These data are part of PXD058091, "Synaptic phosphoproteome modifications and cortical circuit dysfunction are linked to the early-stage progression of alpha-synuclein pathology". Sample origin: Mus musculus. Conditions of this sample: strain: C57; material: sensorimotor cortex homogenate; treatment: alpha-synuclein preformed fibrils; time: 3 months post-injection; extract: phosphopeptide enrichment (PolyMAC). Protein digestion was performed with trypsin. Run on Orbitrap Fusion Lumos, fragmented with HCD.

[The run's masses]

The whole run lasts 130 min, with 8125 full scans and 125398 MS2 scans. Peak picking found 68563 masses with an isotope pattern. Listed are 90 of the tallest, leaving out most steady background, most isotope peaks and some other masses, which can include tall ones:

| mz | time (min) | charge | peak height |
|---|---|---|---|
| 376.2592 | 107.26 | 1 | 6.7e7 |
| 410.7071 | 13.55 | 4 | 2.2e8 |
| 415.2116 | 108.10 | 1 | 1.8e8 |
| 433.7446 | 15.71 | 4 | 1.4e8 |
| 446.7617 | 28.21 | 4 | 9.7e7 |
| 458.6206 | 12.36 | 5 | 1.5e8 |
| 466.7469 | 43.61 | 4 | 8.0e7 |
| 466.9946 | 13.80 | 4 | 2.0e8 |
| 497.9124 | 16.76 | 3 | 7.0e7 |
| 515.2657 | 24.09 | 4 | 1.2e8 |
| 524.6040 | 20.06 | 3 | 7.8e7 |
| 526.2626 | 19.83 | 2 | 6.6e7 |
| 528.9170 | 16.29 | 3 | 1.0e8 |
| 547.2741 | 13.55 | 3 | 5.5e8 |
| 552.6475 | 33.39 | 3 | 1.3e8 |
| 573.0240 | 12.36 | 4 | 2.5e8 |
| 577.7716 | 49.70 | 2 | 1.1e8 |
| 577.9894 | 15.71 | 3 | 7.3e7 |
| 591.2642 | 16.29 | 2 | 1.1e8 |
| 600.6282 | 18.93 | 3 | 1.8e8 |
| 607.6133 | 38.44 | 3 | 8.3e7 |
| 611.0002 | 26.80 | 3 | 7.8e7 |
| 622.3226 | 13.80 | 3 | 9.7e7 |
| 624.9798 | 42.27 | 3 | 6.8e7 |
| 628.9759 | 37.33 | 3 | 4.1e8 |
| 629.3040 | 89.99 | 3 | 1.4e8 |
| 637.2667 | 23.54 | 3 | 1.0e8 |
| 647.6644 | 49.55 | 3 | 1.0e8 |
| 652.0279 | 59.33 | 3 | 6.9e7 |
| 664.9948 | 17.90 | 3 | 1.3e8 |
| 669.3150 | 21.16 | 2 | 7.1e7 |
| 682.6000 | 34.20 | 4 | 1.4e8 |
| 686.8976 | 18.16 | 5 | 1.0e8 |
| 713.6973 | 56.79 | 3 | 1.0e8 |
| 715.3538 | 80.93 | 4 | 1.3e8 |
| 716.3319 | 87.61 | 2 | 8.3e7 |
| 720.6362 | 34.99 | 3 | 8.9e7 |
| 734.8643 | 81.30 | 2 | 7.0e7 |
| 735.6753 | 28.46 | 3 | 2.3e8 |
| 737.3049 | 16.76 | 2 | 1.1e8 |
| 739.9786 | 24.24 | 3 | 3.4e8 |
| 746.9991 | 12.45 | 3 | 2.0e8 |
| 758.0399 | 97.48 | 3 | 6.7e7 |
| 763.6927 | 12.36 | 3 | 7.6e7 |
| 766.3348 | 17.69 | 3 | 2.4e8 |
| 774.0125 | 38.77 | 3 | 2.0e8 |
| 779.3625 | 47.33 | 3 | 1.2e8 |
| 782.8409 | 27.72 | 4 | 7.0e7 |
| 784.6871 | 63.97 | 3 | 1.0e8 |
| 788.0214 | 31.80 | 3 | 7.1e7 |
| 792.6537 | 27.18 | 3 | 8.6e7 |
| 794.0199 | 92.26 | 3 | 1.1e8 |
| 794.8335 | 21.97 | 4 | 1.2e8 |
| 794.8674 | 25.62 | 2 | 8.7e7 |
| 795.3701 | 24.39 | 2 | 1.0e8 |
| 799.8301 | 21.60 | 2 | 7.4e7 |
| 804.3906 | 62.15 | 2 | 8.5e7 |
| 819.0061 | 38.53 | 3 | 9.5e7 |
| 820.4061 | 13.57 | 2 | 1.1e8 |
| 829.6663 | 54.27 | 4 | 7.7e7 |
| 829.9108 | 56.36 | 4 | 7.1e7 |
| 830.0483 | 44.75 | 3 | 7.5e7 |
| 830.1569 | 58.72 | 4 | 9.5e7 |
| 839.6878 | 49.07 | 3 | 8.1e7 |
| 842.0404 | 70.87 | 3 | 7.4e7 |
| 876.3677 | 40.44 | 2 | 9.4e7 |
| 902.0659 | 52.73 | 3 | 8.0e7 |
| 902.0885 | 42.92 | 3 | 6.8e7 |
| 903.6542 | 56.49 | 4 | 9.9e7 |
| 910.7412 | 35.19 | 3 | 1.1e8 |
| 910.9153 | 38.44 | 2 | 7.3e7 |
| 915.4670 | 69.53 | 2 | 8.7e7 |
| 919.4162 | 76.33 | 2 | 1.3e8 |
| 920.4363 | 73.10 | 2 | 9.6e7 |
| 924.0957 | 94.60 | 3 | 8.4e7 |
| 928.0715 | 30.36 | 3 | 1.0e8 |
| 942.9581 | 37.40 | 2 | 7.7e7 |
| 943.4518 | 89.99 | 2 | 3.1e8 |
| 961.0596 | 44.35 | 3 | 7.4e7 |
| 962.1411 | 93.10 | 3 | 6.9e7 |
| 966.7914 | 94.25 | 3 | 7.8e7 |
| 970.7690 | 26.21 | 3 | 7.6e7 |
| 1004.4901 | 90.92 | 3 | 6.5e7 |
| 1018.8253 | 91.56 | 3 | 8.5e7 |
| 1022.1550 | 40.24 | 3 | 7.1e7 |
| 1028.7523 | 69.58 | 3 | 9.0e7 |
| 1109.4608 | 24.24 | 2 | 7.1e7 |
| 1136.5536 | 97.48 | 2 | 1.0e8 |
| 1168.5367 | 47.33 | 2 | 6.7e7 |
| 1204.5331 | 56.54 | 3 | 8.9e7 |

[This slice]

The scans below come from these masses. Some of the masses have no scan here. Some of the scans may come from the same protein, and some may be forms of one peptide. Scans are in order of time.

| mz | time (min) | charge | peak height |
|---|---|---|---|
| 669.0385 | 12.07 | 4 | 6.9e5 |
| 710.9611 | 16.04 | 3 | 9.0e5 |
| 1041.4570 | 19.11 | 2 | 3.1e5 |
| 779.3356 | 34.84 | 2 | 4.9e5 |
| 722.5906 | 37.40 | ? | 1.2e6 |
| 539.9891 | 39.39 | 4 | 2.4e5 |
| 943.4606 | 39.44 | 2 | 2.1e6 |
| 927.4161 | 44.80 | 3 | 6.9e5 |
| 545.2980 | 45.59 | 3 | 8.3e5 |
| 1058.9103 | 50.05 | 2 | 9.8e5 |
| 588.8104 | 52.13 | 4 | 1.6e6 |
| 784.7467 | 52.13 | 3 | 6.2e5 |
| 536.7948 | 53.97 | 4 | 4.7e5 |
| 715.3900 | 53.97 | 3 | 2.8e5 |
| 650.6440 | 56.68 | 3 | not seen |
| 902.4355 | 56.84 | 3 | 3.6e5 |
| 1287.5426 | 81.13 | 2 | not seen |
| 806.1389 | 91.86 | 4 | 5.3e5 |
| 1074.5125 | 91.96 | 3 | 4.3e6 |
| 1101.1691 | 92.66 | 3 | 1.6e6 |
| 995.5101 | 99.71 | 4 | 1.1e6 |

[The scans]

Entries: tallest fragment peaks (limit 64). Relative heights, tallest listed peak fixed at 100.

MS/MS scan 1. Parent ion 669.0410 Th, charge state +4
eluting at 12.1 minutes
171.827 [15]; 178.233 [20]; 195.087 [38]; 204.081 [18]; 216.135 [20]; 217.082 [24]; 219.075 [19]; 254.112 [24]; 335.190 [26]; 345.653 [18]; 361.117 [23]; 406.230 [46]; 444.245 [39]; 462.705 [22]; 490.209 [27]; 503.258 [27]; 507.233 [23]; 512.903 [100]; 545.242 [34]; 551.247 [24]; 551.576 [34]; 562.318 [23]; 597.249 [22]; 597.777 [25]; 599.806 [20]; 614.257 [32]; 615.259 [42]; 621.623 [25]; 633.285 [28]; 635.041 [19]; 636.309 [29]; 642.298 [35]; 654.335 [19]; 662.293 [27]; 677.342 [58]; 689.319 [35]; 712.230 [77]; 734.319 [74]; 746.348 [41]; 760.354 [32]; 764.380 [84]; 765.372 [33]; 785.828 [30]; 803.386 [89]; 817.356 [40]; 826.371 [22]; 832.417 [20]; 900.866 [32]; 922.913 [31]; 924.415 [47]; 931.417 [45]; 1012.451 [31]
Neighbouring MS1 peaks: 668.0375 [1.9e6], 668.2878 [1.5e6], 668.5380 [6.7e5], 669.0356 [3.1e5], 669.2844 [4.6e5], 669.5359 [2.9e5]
Identified fragments: y3 335.19; y4 406.23; y6 562.32; y7 677.34; y8 764.38; y9 924.42; y9²⁺ 462.71; b2 195.09; b7²⁺ 345.65; b8 803.39; b12-H3PO4²⁺ 597.78; b13-H3PO4²⁺ 633.29; b15-H3PO4²⁺ 734.32; b17-H3PO4²⁺ 826.37
Ranked matches: {"HGPSSSHIHNT[Phospho]GADSPSC[Carbamidomethyl]SN[Deamidated]GVASTK": "high"}
Protein: Ran-binding protein 10 (Ranbp10, Q6VN19)

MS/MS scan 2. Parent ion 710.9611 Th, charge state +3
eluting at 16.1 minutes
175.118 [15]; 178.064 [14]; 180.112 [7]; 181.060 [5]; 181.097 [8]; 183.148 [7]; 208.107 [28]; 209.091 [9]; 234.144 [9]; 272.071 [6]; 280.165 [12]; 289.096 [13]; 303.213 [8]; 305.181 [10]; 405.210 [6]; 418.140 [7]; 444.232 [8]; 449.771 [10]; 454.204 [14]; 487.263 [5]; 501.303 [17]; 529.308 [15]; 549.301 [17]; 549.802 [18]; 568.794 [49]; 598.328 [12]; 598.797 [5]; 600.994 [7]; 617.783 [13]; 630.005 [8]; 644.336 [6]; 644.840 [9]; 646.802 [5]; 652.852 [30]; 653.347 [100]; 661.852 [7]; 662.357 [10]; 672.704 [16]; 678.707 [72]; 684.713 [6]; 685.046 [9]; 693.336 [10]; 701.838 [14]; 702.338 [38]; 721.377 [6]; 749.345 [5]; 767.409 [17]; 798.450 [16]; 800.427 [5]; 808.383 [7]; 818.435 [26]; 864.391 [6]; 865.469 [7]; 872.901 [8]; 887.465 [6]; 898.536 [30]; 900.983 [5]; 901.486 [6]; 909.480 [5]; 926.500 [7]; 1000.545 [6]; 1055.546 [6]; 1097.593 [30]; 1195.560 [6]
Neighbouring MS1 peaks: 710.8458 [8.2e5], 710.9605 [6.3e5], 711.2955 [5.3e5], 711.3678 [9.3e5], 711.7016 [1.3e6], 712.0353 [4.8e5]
Identified fragments: y1 175.12; y2 303.21; y4 529.31; b2 289.10; b3 418.14; y5-H3PO4 598.33; y7-H3PO4 798.45; y8-H3PO4 926.50; y9-H3PO4 1055.55; y12-H3PO4²⁺ 693.34; y14-H3PO4²⁺ 808.38; y15-H3PO4²⁺ 872.90; b2-NH3 272.07
Ranked matches: {"C[Carbamidomethyl]QETESNEEQSIS[Phospho]PEKR": "high"}
Protein: A-kinase anchor protein 12 (Akap12, Q9WTQ5)

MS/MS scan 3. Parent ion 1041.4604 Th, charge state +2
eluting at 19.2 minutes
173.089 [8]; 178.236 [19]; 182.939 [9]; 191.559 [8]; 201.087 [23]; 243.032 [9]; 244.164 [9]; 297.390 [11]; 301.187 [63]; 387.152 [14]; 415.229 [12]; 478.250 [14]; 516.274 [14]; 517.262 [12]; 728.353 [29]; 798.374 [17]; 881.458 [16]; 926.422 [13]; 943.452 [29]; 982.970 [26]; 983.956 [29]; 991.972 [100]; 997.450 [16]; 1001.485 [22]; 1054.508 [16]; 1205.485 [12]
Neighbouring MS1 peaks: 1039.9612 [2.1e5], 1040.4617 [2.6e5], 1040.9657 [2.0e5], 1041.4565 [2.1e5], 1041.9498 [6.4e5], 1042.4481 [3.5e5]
Identified fragments: y2 244.16; y3 301.19; y4 415.23; y5 516.27; y7 728.35; b2 201.09; b4 387.15; y9-H3PO4 926.42; y10-H3PO4 1054.51; a2 173.09
Ranked matches: {"AEADASGNLTKES[Phospho]PDTNGPK": "high"}
Protein: A-kinase anchor protein 12 (Akap12, Q9WTQ5)

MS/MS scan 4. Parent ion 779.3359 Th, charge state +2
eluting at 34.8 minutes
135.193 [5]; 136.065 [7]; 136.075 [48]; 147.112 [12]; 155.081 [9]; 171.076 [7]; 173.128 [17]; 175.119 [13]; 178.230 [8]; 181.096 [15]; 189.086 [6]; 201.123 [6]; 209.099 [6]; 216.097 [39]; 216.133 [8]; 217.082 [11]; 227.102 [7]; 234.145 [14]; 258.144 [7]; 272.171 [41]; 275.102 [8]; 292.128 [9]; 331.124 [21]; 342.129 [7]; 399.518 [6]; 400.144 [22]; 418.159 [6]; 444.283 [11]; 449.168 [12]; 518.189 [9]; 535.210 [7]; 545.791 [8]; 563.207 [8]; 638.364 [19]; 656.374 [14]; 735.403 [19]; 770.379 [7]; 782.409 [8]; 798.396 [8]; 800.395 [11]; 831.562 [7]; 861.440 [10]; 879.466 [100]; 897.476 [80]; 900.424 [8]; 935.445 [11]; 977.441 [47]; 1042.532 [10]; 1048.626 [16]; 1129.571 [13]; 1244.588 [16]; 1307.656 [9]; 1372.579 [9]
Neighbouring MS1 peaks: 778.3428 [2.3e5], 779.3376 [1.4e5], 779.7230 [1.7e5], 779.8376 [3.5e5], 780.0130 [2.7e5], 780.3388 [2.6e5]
Identified fragments: y1 175.12; y2 272.17; y6 656.37; y9 977.44; b2 216.10; b3 331.12; b4 418.16; y6-H2O 638.36; y8-H3PO4 782.41; y9-H3PO4 879.47; y10-H3PO4 1042.53; y11-H3PO4 1129.57; y12-H3PO4 1244.59; b4-H2O 400.14; b5-H2O 563.21; int. PG 155.08; int. SL-CO 173.13; int. SL 201.12; immonium Y 136.08
Ranked matches: {"SQDSYPGS[Phospho]PSLSPR": "moderate", "SQDSYPGSPSLS[Phospho]PR": "very low"}
Protein: Ran-binding protein 10 (Ranbp10, Q6VN19)

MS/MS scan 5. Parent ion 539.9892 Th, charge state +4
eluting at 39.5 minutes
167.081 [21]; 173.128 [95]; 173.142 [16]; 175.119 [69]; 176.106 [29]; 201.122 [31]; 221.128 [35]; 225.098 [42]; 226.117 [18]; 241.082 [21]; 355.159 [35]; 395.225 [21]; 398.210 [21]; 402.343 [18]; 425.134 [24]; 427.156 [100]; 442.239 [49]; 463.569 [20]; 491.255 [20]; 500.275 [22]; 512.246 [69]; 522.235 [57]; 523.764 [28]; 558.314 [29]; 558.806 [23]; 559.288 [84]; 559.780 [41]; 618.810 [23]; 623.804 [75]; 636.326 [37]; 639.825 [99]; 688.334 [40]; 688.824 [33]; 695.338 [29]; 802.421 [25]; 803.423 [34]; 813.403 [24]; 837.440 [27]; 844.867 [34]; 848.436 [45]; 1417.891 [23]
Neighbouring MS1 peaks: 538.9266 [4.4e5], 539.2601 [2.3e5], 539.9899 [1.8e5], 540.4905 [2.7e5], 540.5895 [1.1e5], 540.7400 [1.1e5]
Identified fragments: y1 175.12; y8²⁺ 523.76; y9²⁺ 559.29; y10²⁺ 623.80; y11²⁺ 688.33; b2 201.12; y14-H3PO4²⁺ 844.87; a2 173.13
Ranked matches: {"SLAVS[Phospho]DEEEAEEEAEKRR": "high"}
Protein: ATPase MORC2A (Morc2a, Q69ZX6)

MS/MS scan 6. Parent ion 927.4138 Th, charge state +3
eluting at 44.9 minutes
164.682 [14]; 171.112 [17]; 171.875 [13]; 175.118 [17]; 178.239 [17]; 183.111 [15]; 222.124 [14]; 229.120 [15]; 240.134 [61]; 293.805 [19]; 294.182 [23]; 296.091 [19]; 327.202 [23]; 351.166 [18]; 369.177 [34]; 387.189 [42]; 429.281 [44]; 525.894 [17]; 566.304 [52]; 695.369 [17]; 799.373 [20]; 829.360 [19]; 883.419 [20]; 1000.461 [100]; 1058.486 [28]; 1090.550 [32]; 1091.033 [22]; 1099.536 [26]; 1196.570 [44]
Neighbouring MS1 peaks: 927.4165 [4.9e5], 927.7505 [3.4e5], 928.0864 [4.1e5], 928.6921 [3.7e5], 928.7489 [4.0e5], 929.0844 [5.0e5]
Identified fragments: y2 294.18; y7 799.37; y9 1000.46; y10 1099.54; y11 1196.57; b3 387.19; b2-H2O 240.13; b3-H2O 369.18; b6-H2O 695.37; int. PTK 327.20
Ranked matches: {"EKEPTKPLES[Phospho]PTS[Phospho]PVSNETTSSFK": "moderate", "EKEPT[Phospho]KPLES[Phospho]PTSPVSNETTSSFK": "very low", "EKEPTKPLES[Phospho]PT[Phospho]SPVSNETTSSFK": "very low", "EKEPT[Phospho]KPLESPTS[Phospho]PVSNETTSSFK": "very low"}
Protein: A-kinase anchor protein 12 (Akap12, Q9WTQ5)

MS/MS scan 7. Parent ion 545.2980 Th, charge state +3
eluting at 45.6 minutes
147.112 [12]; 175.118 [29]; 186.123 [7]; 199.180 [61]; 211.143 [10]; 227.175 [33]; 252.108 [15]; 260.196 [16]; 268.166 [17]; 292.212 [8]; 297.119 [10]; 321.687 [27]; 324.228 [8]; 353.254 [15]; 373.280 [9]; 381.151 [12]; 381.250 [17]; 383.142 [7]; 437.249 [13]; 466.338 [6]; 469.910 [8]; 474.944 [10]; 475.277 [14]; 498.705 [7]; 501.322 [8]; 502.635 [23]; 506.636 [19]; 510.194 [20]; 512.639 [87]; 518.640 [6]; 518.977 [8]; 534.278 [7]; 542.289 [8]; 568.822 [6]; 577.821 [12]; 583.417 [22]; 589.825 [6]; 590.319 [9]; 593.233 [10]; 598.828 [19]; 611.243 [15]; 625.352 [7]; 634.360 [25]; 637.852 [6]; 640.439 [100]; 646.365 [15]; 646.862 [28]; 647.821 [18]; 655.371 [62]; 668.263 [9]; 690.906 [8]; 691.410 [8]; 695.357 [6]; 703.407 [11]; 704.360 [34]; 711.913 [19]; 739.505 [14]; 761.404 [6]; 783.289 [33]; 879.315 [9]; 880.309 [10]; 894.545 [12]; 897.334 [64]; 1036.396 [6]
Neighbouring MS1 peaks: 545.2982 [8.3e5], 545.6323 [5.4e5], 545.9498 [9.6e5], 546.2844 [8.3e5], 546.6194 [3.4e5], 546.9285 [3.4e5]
Identified fragments: y1 175.12; y5²⁺ 321.69; y10²⁺ 647.82; y11²⁺ 704.36; y11³⁺ 469.91; b2 227.18; y5-NH3 625.35; y9-H3PO4²⁺ 542.29; y10-H3PO4²⁺ 598.83; y11-H3PO4²⁺ 655.37; y11-H2O²⁺ 695.36; y12-H3PO4²⁺ 711.91; b8-H3PO4 894.55; a2 199.18; prec-H3PO4³⁺ 512.64
Ranked matches: {"LLLLERSS[Phospho]PVRDR": "moderate", "LLLLERS[Phospho]SPVRDR": "very low"}
Protein: RNA-binding protein 15 (Rbm15, Q0VBL3)
Probably co-isolated: HNEETGDNVGPLIIK [z=3] - y1 147.11; b2 252.11; y2 260.20; y3 373.28; b3 381.15; b4 510.19; y5 583.42; b5 611.24; y6 640.44; b6 668.26; y7 739.51; b7 783.29; b8 897.33

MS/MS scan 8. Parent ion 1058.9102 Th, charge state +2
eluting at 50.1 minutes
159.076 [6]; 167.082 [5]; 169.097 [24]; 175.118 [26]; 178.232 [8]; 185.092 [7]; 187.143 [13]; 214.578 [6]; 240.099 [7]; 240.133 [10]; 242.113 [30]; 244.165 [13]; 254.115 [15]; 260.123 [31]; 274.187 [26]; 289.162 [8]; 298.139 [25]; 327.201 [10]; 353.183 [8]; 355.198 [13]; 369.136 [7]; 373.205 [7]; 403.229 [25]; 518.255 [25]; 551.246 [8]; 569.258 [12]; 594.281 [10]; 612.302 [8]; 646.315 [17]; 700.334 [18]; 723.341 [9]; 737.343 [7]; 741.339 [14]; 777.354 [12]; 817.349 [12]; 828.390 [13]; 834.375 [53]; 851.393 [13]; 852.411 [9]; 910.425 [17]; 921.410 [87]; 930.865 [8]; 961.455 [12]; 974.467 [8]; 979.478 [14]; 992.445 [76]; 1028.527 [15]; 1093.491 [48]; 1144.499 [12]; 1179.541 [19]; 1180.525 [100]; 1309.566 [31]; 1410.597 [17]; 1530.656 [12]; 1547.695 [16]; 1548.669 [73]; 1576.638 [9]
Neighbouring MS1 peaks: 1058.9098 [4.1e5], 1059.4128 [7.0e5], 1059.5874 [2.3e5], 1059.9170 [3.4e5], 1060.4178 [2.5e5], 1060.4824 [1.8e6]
Identified fragments: y1 175.12; y2 274.19; y3 403.23; y4 518.26; y5 646.32; y6 777.35; y7 834.38; y8 921.41; y9 992.45; y10 1093.49; y11 1180.53; y12 1309.57; b2 159.08; b3 260.12; b4 373.21; y7-NH3 817.35; b3-H2O 242.11; b4-H2O 355.20
Ranked matches: {"SATLS[Phospho]S[Phospho]TESTASGMQDEVR": "moderate", "SATLS[Phospho]ST[Phospho]ESTASGMQDEVR": "very low", "SATLSS[Phospho]T[Phospho]ESTASGMQDEVR": "very low"}
Protein: A-kinase anchor protein 12 (Akap12, Q9WTQ5)

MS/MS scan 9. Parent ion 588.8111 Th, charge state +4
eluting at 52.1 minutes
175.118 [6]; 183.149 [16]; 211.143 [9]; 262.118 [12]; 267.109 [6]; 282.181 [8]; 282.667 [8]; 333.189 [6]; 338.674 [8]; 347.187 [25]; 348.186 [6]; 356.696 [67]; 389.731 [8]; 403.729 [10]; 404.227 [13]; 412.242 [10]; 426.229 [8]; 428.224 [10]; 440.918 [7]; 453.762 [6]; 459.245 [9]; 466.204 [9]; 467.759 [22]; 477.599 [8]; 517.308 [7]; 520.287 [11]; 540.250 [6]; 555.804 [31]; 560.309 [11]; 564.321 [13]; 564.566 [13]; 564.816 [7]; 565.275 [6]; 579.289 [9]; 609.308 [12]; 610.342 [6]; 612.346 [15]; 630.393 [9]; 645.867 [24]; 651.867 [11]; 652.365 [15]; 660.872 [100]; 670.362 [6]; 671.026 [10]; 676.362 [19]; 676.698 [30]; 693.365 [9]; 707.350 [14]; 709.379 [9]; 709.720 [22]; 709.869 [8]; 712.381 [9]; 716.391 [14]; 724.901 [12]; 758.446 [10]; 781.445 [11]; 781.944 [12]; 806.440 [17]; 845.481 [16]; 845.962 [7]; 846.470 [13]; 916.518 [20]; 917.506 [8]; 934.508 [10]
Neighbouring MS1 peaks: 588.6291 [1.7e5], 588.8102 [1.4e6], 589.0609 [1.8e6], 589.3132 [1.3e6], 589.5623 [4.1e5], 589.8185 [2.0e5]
Identified fragments: y1 175.12; y12²⁺ 709.87; b6 564.32; b6²⁺ 282.67; b7 693.37; b7²⁺ 347.19; b8 806.44; b8²⁺ 403.73; b9 934.51; b9²⁺ 467.76; y4-H3PO4 428.22; y6-H3PO4 712.38; y6-H3PO4²⁺ 356.70; y9-H3PO4²⁺ 520.29; y10-H3PO4²⁺ 555.80; y11-H3PO4²⁺ 612.35; y12-H3PO4²⁺ 660.87; y13-H3PO4²⁺ 724.90; y14-H3PO4²⁺ 781.45; y15-H3PO4²⁺ 845.96; b2-NH3 211.14; b3-NH3 282.18; b7-NH3²⁺ 338.67; b9-NH3²⁺ 459.25; int. HE 267.11; y14-H3PO4²⁺ 13C 781.94; y15-H3PO4²⁺ 13C 846.47
Ranked matches: {"KVAAGHELQPLAIVDQRPSS[Phospho]R": "low", "KVAAGHELQPLAIVDQRPS[Phospho]SR": "low"}
Protein: Gap junction alpha-1 protein (Gja1, P23242)

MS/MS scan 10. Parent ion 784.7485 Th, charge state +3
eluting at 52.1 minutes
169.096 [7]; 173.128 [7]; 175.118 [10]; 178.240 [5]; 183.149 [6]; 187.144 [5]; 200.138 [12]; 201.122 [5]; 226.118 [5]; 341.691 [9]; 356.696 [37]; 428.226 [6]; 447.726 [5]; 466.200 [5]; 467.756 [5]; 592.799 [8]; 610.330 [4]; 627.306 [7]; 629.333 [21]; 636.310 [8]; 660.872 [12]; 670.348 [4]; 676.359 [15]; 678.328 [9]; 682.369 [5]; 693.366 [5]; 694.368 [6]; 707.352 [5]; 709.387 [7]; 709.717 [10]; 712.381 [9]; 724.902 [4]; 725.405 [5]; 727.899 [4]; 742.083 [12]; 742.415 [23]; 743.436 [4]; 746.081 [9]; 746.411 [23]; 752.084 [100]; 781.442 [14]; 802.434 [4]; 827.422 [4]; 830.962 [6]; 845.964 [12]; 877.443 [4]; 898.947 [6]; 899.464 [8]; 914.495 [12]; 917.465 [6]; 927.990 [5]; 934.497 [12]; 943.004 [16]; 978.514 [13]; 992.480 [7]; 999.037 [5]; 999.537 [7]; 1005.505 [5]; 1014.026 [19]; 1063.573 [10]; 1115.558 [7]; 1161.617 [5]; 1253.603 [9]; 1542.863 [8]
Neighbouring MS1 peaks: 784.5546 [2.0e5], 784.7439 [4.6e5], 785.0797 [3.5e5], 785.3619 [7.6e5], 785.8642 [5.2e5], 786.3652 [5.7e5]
Identified fragments: y1 175.12; b7 693.37; b9 934.50; b9²⁺ 467.76; b15 1542.86; y4-H3PO4 428.23; y6-H3PO4 712.38; y6-H3PO4²⁺ 356.70; y12-H3PO4²⁺ 660.87; y13-H3PO4²⁺ 724.90; y14-H3PO4²⁺ 781.44; y15-H3PO4²⁺ 845.96; y16-H3PO4²⁺ 914.50; y17-H3PO4²⁺ 943.00; y18-H3PO4²⁺ 978.51; y19-H3PO4²⁺ 1014.03; y20-H3PO4²⁺ 1063.57; prec-H3PO4³⁺ 752.08; int. QP 226.12; y13-H3PO4²⁺ 13C 725.41
Ranked matches: {"KVAAGHELQPLAIVDQRPSS[Phospho]R": "low", "KVAAGHELQPLAIVDQRPS[Phospho]SR": "low"}
Protein: Gap junction alpha-1 protein (Gja1, P23242)

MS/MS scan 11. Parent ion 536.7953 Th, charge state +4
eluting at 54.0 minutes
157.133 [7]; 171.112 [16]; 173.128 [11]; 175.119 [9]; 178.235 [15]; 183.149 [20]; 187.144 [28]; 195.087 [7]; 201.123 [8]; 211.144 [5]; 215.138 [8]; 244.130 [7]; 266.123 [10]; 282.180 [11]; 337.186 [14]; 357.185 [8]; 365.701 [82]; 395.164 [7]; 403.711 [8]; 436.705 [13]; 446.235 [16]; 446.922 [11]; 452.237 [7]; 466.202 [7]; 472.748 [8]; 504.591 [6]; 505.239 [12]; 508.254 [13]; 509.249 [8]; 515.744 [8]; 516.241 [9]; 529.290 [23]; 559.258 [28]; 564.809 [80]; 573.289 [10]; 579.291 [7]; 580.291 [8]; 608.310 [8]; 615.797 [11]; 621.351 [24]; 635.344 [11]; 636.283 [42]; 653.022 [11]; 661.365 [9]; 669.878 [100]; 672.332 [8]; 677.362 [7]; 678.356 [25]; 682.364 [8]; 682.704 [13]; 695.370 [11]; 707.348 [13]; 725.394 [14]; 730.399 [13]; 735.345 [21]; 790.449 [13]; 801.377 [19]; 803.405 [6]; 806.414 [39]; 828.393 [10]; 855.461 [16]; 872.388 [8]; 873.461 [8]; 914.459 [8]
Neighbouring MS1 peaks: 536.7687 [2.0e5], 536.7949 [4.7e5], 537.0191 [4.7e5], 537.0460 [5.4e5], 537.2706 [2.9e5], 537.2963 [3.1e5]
Identified fragments: y1 175.12; y4 446.24; y6 730.40; y6²⁺ 365.70; y8²⁺ 472.75; y9²⁺ 529.29; y10²⁺ 564.81; y11²⁺ 621.35; y12²⁺ 669.88; y12³⁺ 446.92; y14²⁺ 790.45; y19³⁺ 682.36; b2 171.11; b7 678.36; b8 806.41; b8²⁺ 403.71; b9²⁺ 452.24; y6-NH3²⁺ 357.19; y7-NH3 828.39; y12-NH3²⁺ 661.37; y13-NH3²⁺ 725.39; int. PL-CO 183.15; int. GH 195.09; int. PL 211.14; int. AGH 266.12; int. PLA 282.18; int. AGHE 395.16; int. HELQ 508.25; y19³⁺ 13C 682.70
Ranked matches: {"VAAGHELQPLAIVDQRPSSR": "very high"}
Protein: Gap junction alpha-1 protein (Gja1, P23242)
Probably co-isolated: TLDKDPMLLSGTHVMEGSGR [z=4] - b2 215.14; y5 505.24; b5 573.29; y7 735.35; b7 801.38; b8 914.46

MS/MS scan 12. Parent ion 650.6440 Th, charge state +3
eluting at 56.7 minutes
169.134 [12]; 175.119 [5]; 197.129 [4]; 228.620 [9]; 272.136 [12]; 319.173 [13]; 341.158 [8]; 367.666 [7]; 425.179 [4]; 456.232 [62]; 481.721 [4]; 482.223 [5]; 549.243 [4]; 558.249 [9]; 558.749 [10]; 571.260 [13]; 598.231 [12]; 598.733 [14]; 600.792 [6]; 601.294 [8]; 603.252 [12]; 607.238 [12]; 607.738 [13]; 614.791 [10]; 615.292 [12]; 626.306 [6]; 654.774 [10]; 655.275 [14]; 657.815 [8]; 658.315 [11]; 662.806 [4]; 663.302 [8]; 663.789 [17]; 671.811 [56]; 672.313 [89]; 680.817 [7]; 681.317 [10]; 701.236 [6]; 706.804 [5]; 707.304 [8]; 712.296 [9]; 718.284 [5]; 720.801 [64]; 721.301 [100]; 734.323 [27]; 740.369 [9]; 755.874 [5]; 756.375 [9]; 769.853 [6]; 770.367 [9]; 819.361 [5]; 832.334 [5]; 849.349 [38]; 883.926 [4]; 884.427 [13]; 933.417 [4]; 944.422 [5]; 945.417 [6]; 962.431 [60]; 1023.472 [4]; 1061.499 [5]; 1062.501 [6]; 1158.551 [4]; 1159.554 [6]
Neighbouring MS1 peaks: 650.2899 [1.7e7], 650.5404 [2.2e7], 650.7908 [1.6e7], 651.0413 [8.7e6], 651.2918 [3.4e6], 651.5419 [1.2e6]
Identified fragments: y1 175.12; y3 319.17; y5²⁺ 272.14; y10 962.43; y10²⁺ 481.72; y13²⁺ 671.81; y6-H2O 626.31; y10-H2O 944.42; y13-H2O²⁺ 662.81; y13-NH3²⁺ 663.30; b11-H2O²⁺ 600.79; y10²⁺ 13C 482.22; b11-H2O²⁺ 13C 601.29; y13²⁺ 13C 672.31; y10-H2O 13C 945.42
Ranked matches: {"SPERHHRSSSGSTHSGSR isolated at M+1": "very low"}
Protein: Zinc finger Ran-binding domain-containing protein 2 (Zranb2, Q9R020), if the peptide is right

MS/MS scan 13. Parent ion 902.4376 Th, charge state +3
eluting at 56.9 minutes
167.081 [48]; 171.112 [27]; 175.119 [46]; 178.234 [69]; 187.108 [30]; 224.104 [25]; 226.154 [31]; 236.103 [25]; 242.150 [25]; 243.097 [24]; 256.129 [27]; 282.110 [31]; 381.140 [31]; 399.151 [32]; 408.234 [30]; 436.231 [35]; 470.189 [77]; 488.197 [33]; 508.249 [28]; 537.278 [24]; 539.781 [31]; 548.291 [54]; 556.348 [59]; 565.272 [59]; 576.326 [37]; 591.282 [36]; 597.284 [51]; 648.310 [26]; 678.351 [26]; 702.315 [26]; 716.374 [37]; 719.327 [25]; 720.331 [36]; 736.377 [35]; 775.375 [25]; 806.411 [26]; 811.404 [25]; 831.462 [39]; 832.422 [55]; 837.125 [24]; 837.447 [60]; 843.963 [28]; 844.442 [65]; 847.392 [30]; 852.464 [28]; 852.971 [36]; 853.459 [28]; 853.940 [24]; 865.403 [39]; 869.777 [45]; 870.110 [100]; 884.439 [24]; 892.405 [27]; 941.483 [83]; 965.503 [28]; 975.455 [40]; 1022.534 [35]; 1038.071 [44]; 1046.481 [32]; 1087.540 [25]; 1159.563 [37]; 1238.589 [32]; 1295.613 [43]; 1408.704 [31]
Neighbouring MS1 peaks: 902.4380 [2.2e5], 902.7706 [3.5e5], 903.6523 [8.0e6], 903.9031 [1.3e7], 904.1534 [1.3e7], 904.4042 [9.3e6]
Identified fragments: y1 175.12; b2 171.11; b3 242.15; b5 436.23; b6 565.27; b7 678.35; b8 806.41; y10-H3PO4²⁺ 597.28; y17-H3PO4²⁺ 965.50; a5 408.23; a6 537.28; prec-H3PO4³⁺ 869.78; prec-H3PO4³⁺ 13C 870.11
Ranked matches: {"VAAGHELQPLAIVDQRPSS[Phospho]RASS[Phospho]R": "very low", "VAAGHELQPLAIVDQRPS[Phospho]SRASS[Phospho]R": "very low", "VAAGHELQPLAIVDQRPSSRAS[Phospho]S[Phospho]R": "very low", "VAAGHELQPLAIVDQRPS[Phospho]S[Phospho]RASSR": "very low"}
Protein: Gap junction alpha-1 protein (Gja1, P23242), if the peptide is right

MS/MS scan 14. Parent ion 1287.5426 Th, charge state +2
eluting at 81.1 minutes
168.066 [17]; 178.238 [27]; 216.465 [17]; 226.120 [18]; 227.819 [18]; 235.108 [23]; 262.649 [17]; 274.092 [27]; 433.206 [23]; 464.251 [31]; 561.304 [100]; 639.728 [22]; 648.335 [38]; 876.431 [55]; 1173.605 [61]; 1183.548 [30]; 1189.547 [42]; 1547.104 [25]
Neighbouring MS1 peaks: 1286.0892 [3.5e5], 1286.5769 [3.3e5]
Identified fragments: y4 464.25; y5 561.30; y6 648.34; y8 876.43; y11 1173.61; b2 235.11
Ranked matches: {"YAY[Phospho]FN[Deamidated]GC[Carbamidomethyl]SSPTAPLSPMSPPGYK isolated at M+1": "low", "YAYFNGC[Carbamidomethyl]SS[Phospho]PTAPLSPMSPPGYK isolated at M+2": "very low", "YAYFNGC[Carbamidomethyl]S[Phospho]SPTAPLSPMSPPGYK isolated at M+2": "very low"}
Protein: Gap junction alpha-1 protein (Gja1, P23242)

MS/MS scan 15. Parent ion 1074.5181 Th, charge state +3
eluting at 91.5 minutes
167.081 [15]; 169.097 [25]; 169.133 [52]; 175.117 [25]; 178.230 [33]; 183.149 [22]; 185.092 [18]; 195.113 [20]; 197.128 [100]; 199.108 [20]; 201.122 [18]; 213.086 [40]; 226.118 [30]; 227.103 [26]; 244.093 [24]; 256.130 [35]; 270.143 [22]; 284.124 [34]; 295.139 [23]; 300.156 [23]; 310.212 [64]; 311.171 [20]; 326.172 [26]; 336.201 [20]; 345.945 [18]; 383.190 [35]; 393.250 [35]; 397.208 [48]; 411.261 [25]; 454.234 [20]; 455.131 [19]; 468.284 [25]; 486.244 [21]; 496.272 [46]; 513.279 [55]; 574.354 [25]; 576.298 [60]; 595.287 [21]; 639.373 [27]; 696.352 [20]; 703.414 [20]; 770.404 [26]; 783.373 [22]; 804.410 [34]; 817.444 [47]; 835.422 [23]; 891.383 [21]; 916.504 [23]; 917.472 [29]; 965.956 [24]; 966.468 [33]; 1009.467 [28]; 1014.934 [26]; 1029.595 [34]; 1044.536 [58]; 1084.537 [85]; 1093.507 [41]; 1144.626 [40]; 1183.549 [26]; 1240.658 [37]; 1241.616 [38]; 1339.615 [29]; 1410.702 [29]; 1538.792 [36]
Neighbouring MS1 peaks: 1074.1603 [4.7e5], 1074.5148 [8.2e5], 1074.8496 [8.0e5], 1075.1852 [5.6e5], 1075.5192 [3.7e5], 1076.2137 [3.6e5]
Identified fragments: y5 574.35; y7 817.44; y8 916.50; y9 1029.60; y10 1144.63; y12 1410.70; y17²⁺ 1014.93; b3 300.16; b4 397.21; b5 496.27; y14-H3PO4 1538.79; y17-H3PO4²⁺ 965.96; y18-H3PO4²⁺ 1009.47; y20-H3PO4²⁺ 1093.51; a5 468.28; int. PAS 256.13; int. DPA 284.12; int. LPV 310.21; int. DLP 326.17; int. PVIT 411.26; int. PVITID 639.37
Ranked matches: {"ADLPVITIDPASPQS[Phospho]PES[Phospho]VDLVNEELKGK": "high"}
Protein: Sodium/hydrogen exchanger 1 (Slc9a1, Q61165)

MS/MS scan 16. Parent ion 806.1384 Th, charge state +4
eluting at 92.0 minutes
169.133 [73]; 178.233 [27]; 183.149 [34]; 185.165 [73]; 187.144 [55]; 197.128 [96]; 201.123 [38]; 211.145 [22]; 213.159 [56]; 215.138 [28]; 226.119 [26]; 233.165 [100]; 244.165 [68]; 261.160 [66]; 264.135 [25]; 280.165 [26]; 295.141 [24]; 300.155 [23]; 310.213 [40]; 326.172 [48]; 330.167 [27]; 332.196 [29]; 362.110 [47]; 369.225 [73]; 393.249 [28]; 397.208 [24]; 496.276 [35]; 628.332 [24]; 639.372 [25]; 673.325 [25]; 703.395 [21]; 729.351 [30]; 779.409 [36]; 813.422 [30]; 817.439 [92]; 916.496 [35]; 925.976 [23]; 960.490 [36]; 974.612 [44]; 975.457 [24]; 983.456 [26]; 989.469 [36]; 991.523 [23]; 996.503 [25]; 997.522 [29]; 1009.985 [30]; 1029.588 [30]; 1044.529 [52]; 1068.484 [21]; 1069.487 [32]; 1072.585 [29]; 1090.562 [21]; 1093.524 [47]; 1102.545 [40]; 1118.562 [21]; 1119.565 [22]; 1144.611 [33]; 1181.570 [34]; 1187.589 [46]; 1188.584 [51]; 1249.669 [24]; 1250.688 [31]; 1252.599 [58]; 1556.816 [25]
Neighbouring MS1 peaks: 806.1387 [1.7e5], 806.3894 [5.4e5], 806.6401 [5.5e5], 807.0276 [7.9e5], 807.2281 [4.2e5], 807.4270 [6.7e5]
The same neutral mass as scan 15, in a different charge state and at about the same time. A modification may sit on another residue here, which would move the fragments between the two sites. Shared peaks include that scan's b3, b4, b5, y7, y8, y9 and y10.
Identified fragments: y6 703.40; y7 817.44; y8 916.50; y9 1029.59; y10 1144.61; y14 1556.82; b3 300.16; b4 397.21; b5 496.28; y15-H3PO4²⁺ 813.42; y17-H3PO4²⁺ 925.98; y20-H3PO4²⁺ 1093.52
Ranked matches: {"ADLPVITIDPAS[Phospho]PQS[Phospho]PESVDLVNEELKGK": "high"}
Protein: Sodium/hydrogen exchanger 1 (Slc9a1, Q61165)

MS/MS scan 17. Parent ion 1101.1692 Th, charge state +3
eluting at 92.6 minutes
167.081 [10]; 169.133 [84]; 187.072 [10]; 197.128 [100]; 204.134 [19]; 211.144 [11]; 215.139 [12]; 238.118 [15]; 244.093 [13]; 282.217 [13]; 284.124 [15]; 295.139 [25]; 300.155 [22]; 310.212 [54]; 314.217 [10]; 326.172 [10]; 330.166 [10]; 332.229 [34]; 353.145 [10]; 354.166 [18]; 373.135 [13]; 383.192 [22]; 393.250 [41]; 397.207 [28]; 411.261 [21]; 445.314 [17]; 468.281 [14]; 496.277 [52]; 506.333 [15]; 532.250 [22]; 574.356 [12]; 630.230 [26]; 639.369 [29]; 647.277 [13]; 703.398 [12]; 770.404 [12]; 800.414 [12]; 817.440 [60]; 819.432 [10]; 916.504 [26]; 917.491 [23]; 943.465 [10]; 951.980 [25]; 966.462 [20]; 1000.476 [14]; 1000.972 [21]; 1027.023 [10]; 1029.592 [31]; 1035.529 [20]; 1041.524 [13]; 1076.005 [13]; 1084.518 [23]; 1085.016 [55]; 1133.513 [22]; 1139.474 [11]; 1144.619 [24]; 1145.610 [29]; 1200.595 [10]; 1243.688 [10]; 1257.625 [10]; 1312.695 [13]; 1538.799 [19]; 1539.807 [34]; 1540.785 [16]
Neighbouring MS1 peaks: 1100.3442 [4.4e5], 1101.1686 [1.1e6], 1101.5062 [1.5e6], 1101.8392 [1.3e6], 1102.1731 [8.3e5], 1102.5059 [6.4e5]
Against scan 15, this peptide measures about 79.95 Da heavier. Recurring here: that scan's b3, b4, b5, y5, y7, y8, y9 and y10.
Identified fragments: y2 204.13; y3 332.23; y4 445.31; y5 574.36; y6 703.40; y7 817.44; y8 916.50; y9 1029.59; y10 1144.62; y11 1243.69; b2 187.07; b3 300.16; b4 397.21; b5 496.28; y3-H2O 314.22; y7-NH3 800.41; y14-H3PO4 1538.80; y20-H3PO4²⁺ 1133.51; a5 468.28; int. DPA 284.12; int. LPV 310.21; int. DLP 326.17; int. TID 330.17; int. NEE 373.14; int. PVIT 411.26; int. PVITID 639.37; y14-H3PO4 13C 1539.81
Ranked matches: {"ADLPVITIDPAS[Phospho]PQS[Phospho]PES[Phospho]VDLVNEELKGK": "low", "ADLPVIT[Phospho]IDPASPQS[Phospho]PES[Phospho]VDLVNEELKGK": "very low", "ADLPVIT[Phospho]IDPAS[Phospho]PQSPES[Phospho]VDLVNEELKGK": "very low", "ADLPVIT[Phospho]IDPAS[Phospho]PQS[Phospho]PESVDLVNEELKGK": "very low"}
Protein: Sodium/hydrogen exchanger 1 (Slc9a1, Q61165)

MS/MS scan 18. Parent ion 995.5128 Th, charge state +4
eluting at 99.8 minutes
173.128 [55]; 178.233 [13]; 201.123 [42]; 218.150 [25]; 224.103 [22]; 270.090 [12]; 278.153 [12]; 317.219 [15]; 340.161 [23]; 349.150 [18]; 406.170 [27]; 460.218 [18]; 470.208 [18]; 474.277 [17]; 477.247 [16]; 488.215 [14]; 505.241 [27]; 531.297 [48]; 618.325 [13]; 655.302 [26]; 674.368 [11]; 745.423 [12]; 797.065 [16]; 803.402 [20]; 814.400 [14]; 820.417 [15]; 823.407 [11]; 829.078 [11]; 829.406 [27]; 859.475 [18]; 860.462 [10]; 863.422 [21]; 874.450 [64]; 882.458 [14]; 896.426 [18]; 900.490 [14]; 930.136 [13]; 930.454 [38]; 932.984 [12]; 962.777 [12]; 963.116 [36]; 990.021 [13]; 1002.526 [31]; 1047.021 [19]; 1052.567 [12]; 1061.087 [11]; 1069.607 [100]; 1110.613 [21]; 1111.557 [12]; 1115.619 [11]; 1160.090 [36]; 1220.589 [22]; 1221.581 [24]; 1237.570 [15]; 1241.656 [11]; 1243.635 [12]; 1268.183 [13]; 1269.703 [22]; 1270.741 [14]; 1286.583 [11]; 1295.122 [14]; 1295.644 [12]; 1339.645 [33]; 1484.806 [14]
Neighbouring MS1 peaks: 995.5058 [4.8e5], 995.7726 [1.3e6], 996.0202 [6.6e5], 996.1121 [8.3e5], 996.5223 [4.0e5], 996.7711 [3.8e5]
Identified fragments: y2 278.15; y4 474.28; y5 531.30; y7 745.42; y8 859.48; y10 1069.61; b3 349.15; b4 406.17; b5 505.24; b6 618.33; b5-NH3 488.22; a5 477.25; int. PNQ 340.16; int. PNQSID 655.30
Ranked matches: {"NSFGVIPST[Phospho]PLAIHTPLMPNQSIDVSLPLNTLGPVMK": "very low", "NSFGVIPSTPLAIHT[Phospho]PLMPNQSIDVSLPLNTLGPVMK": "very low", "NSFGVIPS[Phospho]TPLAIHTPLMPNQSIDVSLPLNTLGPVMK": "very low", "NSFGVIPSTPLAIHTPLMPNQS[Phospho]IDVSLPLNTLGPVMK": "very low"}
Protein: AP-2 complex subunit beta (Ap2b1, Q9DBG3)

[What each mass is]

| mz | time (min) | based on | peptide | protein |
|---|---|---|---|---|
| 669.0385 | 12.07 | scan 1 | HGPSSSHIHNT[Phospho]GADSPSC[Carbamidomethyl]SN[Deamidated]GVASTK | Ranbp10 |
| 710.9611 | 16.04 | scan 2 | C[Carbamidomethyl]QETESNEEQSIS[Phospho]PEKR | Akap12 |
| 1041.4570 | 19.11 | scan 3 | AEADASGNLTKES[Phospho]PDTNGPK | Akap12 |
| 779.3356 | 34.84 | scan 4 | SQDSYPGS[Phospho]PSLSPR (site uncertain) | Ranbp10 |
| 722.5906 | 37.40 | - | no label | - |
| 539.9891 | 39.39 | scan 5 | SLAVS[Phospho]DEEEAEEEAEKRR | Morc2a |
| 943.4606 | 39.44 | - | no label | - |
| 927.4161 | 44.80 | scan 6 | EKEPTKPLES[Phospho]PTS[Phospho]PVSNETTSSFK (site uncertain) | Akap12 |
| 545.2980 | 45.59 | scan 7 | LLLLERSS[Phospho]PVRDR (site uncertain) | Rbm15 |
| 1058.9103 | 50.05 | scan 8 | SATLS[Phospho]S[Phospho]TESTASGMQDEVR (site uncertain) | Akap12 |
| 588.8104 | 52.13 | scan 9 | KVAAGHELQPLAIVDQRPSS[Phospho]R (site uncertain) | Gja1 |
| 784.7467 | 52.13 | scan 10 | KVAAGHELQPLAIVDQRPSS[Phospho]R (site uncertain) | Gja1 |
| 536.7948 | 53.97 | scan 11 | VAAGHELQPLAIVDQRPSSR | Gja1 |
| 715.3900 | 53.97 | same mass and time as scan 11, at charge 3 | VAAGHELQPLAIVDQRPSSR | Gja1 |
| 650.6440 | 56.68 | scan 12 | SPERHHRSSSGSTHSGSR isolated at M+1 (only a guess) | Zranb2, if the peptide is right |
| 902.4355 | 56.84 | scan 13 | VAAGHELQPLAIVDQRPSS[Phospho]RASS[Phospho]R (only a guess) | Gja1, if the peptide is right |
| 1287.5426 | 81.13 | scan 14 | YAY[Phospho]FN[Deamidated]GC[Carbamidomethyl]SSPTAPLSPMSPPGYK isolated at M+1 (modification uncertain) | Gja1 |
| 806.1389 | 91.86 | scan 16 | ADLPVITIDPAS[Phospho]PQS[Phospho]PESVDLVNEELKGK | Slc9a1 |
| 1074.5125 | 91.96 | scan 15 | ADLPVITIDPASPQS[Phospho]PES[Phospho]VDLVNEELKGK | Slc9a1 |
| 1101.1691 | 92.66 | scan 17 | ADLPVITIDPAS[Phospho]PQS[Phospho]PES[Phospho]VDLVNEELKGK (site uncertain) | Slc9a1 |
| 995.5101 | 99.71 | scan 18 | NSFGVIPST[Phospho]PLAIHTPLMPNQSIDVSLPLNTLGPVMK (site uncertain) | Ap2b1 |

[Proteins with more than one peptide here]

- Scans 1 and 4: 2 peptides of Ran-binding protein 10 (Ranbp10, Q6VN19). These scans cover residues 358-397 of its 620 residues.
- Scans 2, 3, 6 and 8: 4 peptides of A-kinase anchor protein 12 (Akap12, Q9WTQ5). These scans cover residues 261-284, 626-644, 1280-1296 and 1633-1652 of its 1684 residues.
- Scans 9, 10, 11 and 14: 3 peptides of Gap junction alpha-1 protein (Gja1, P23242). These scans cover residues 265-287 and 346-366 of its 382 residues. Scan 13 may belong here too.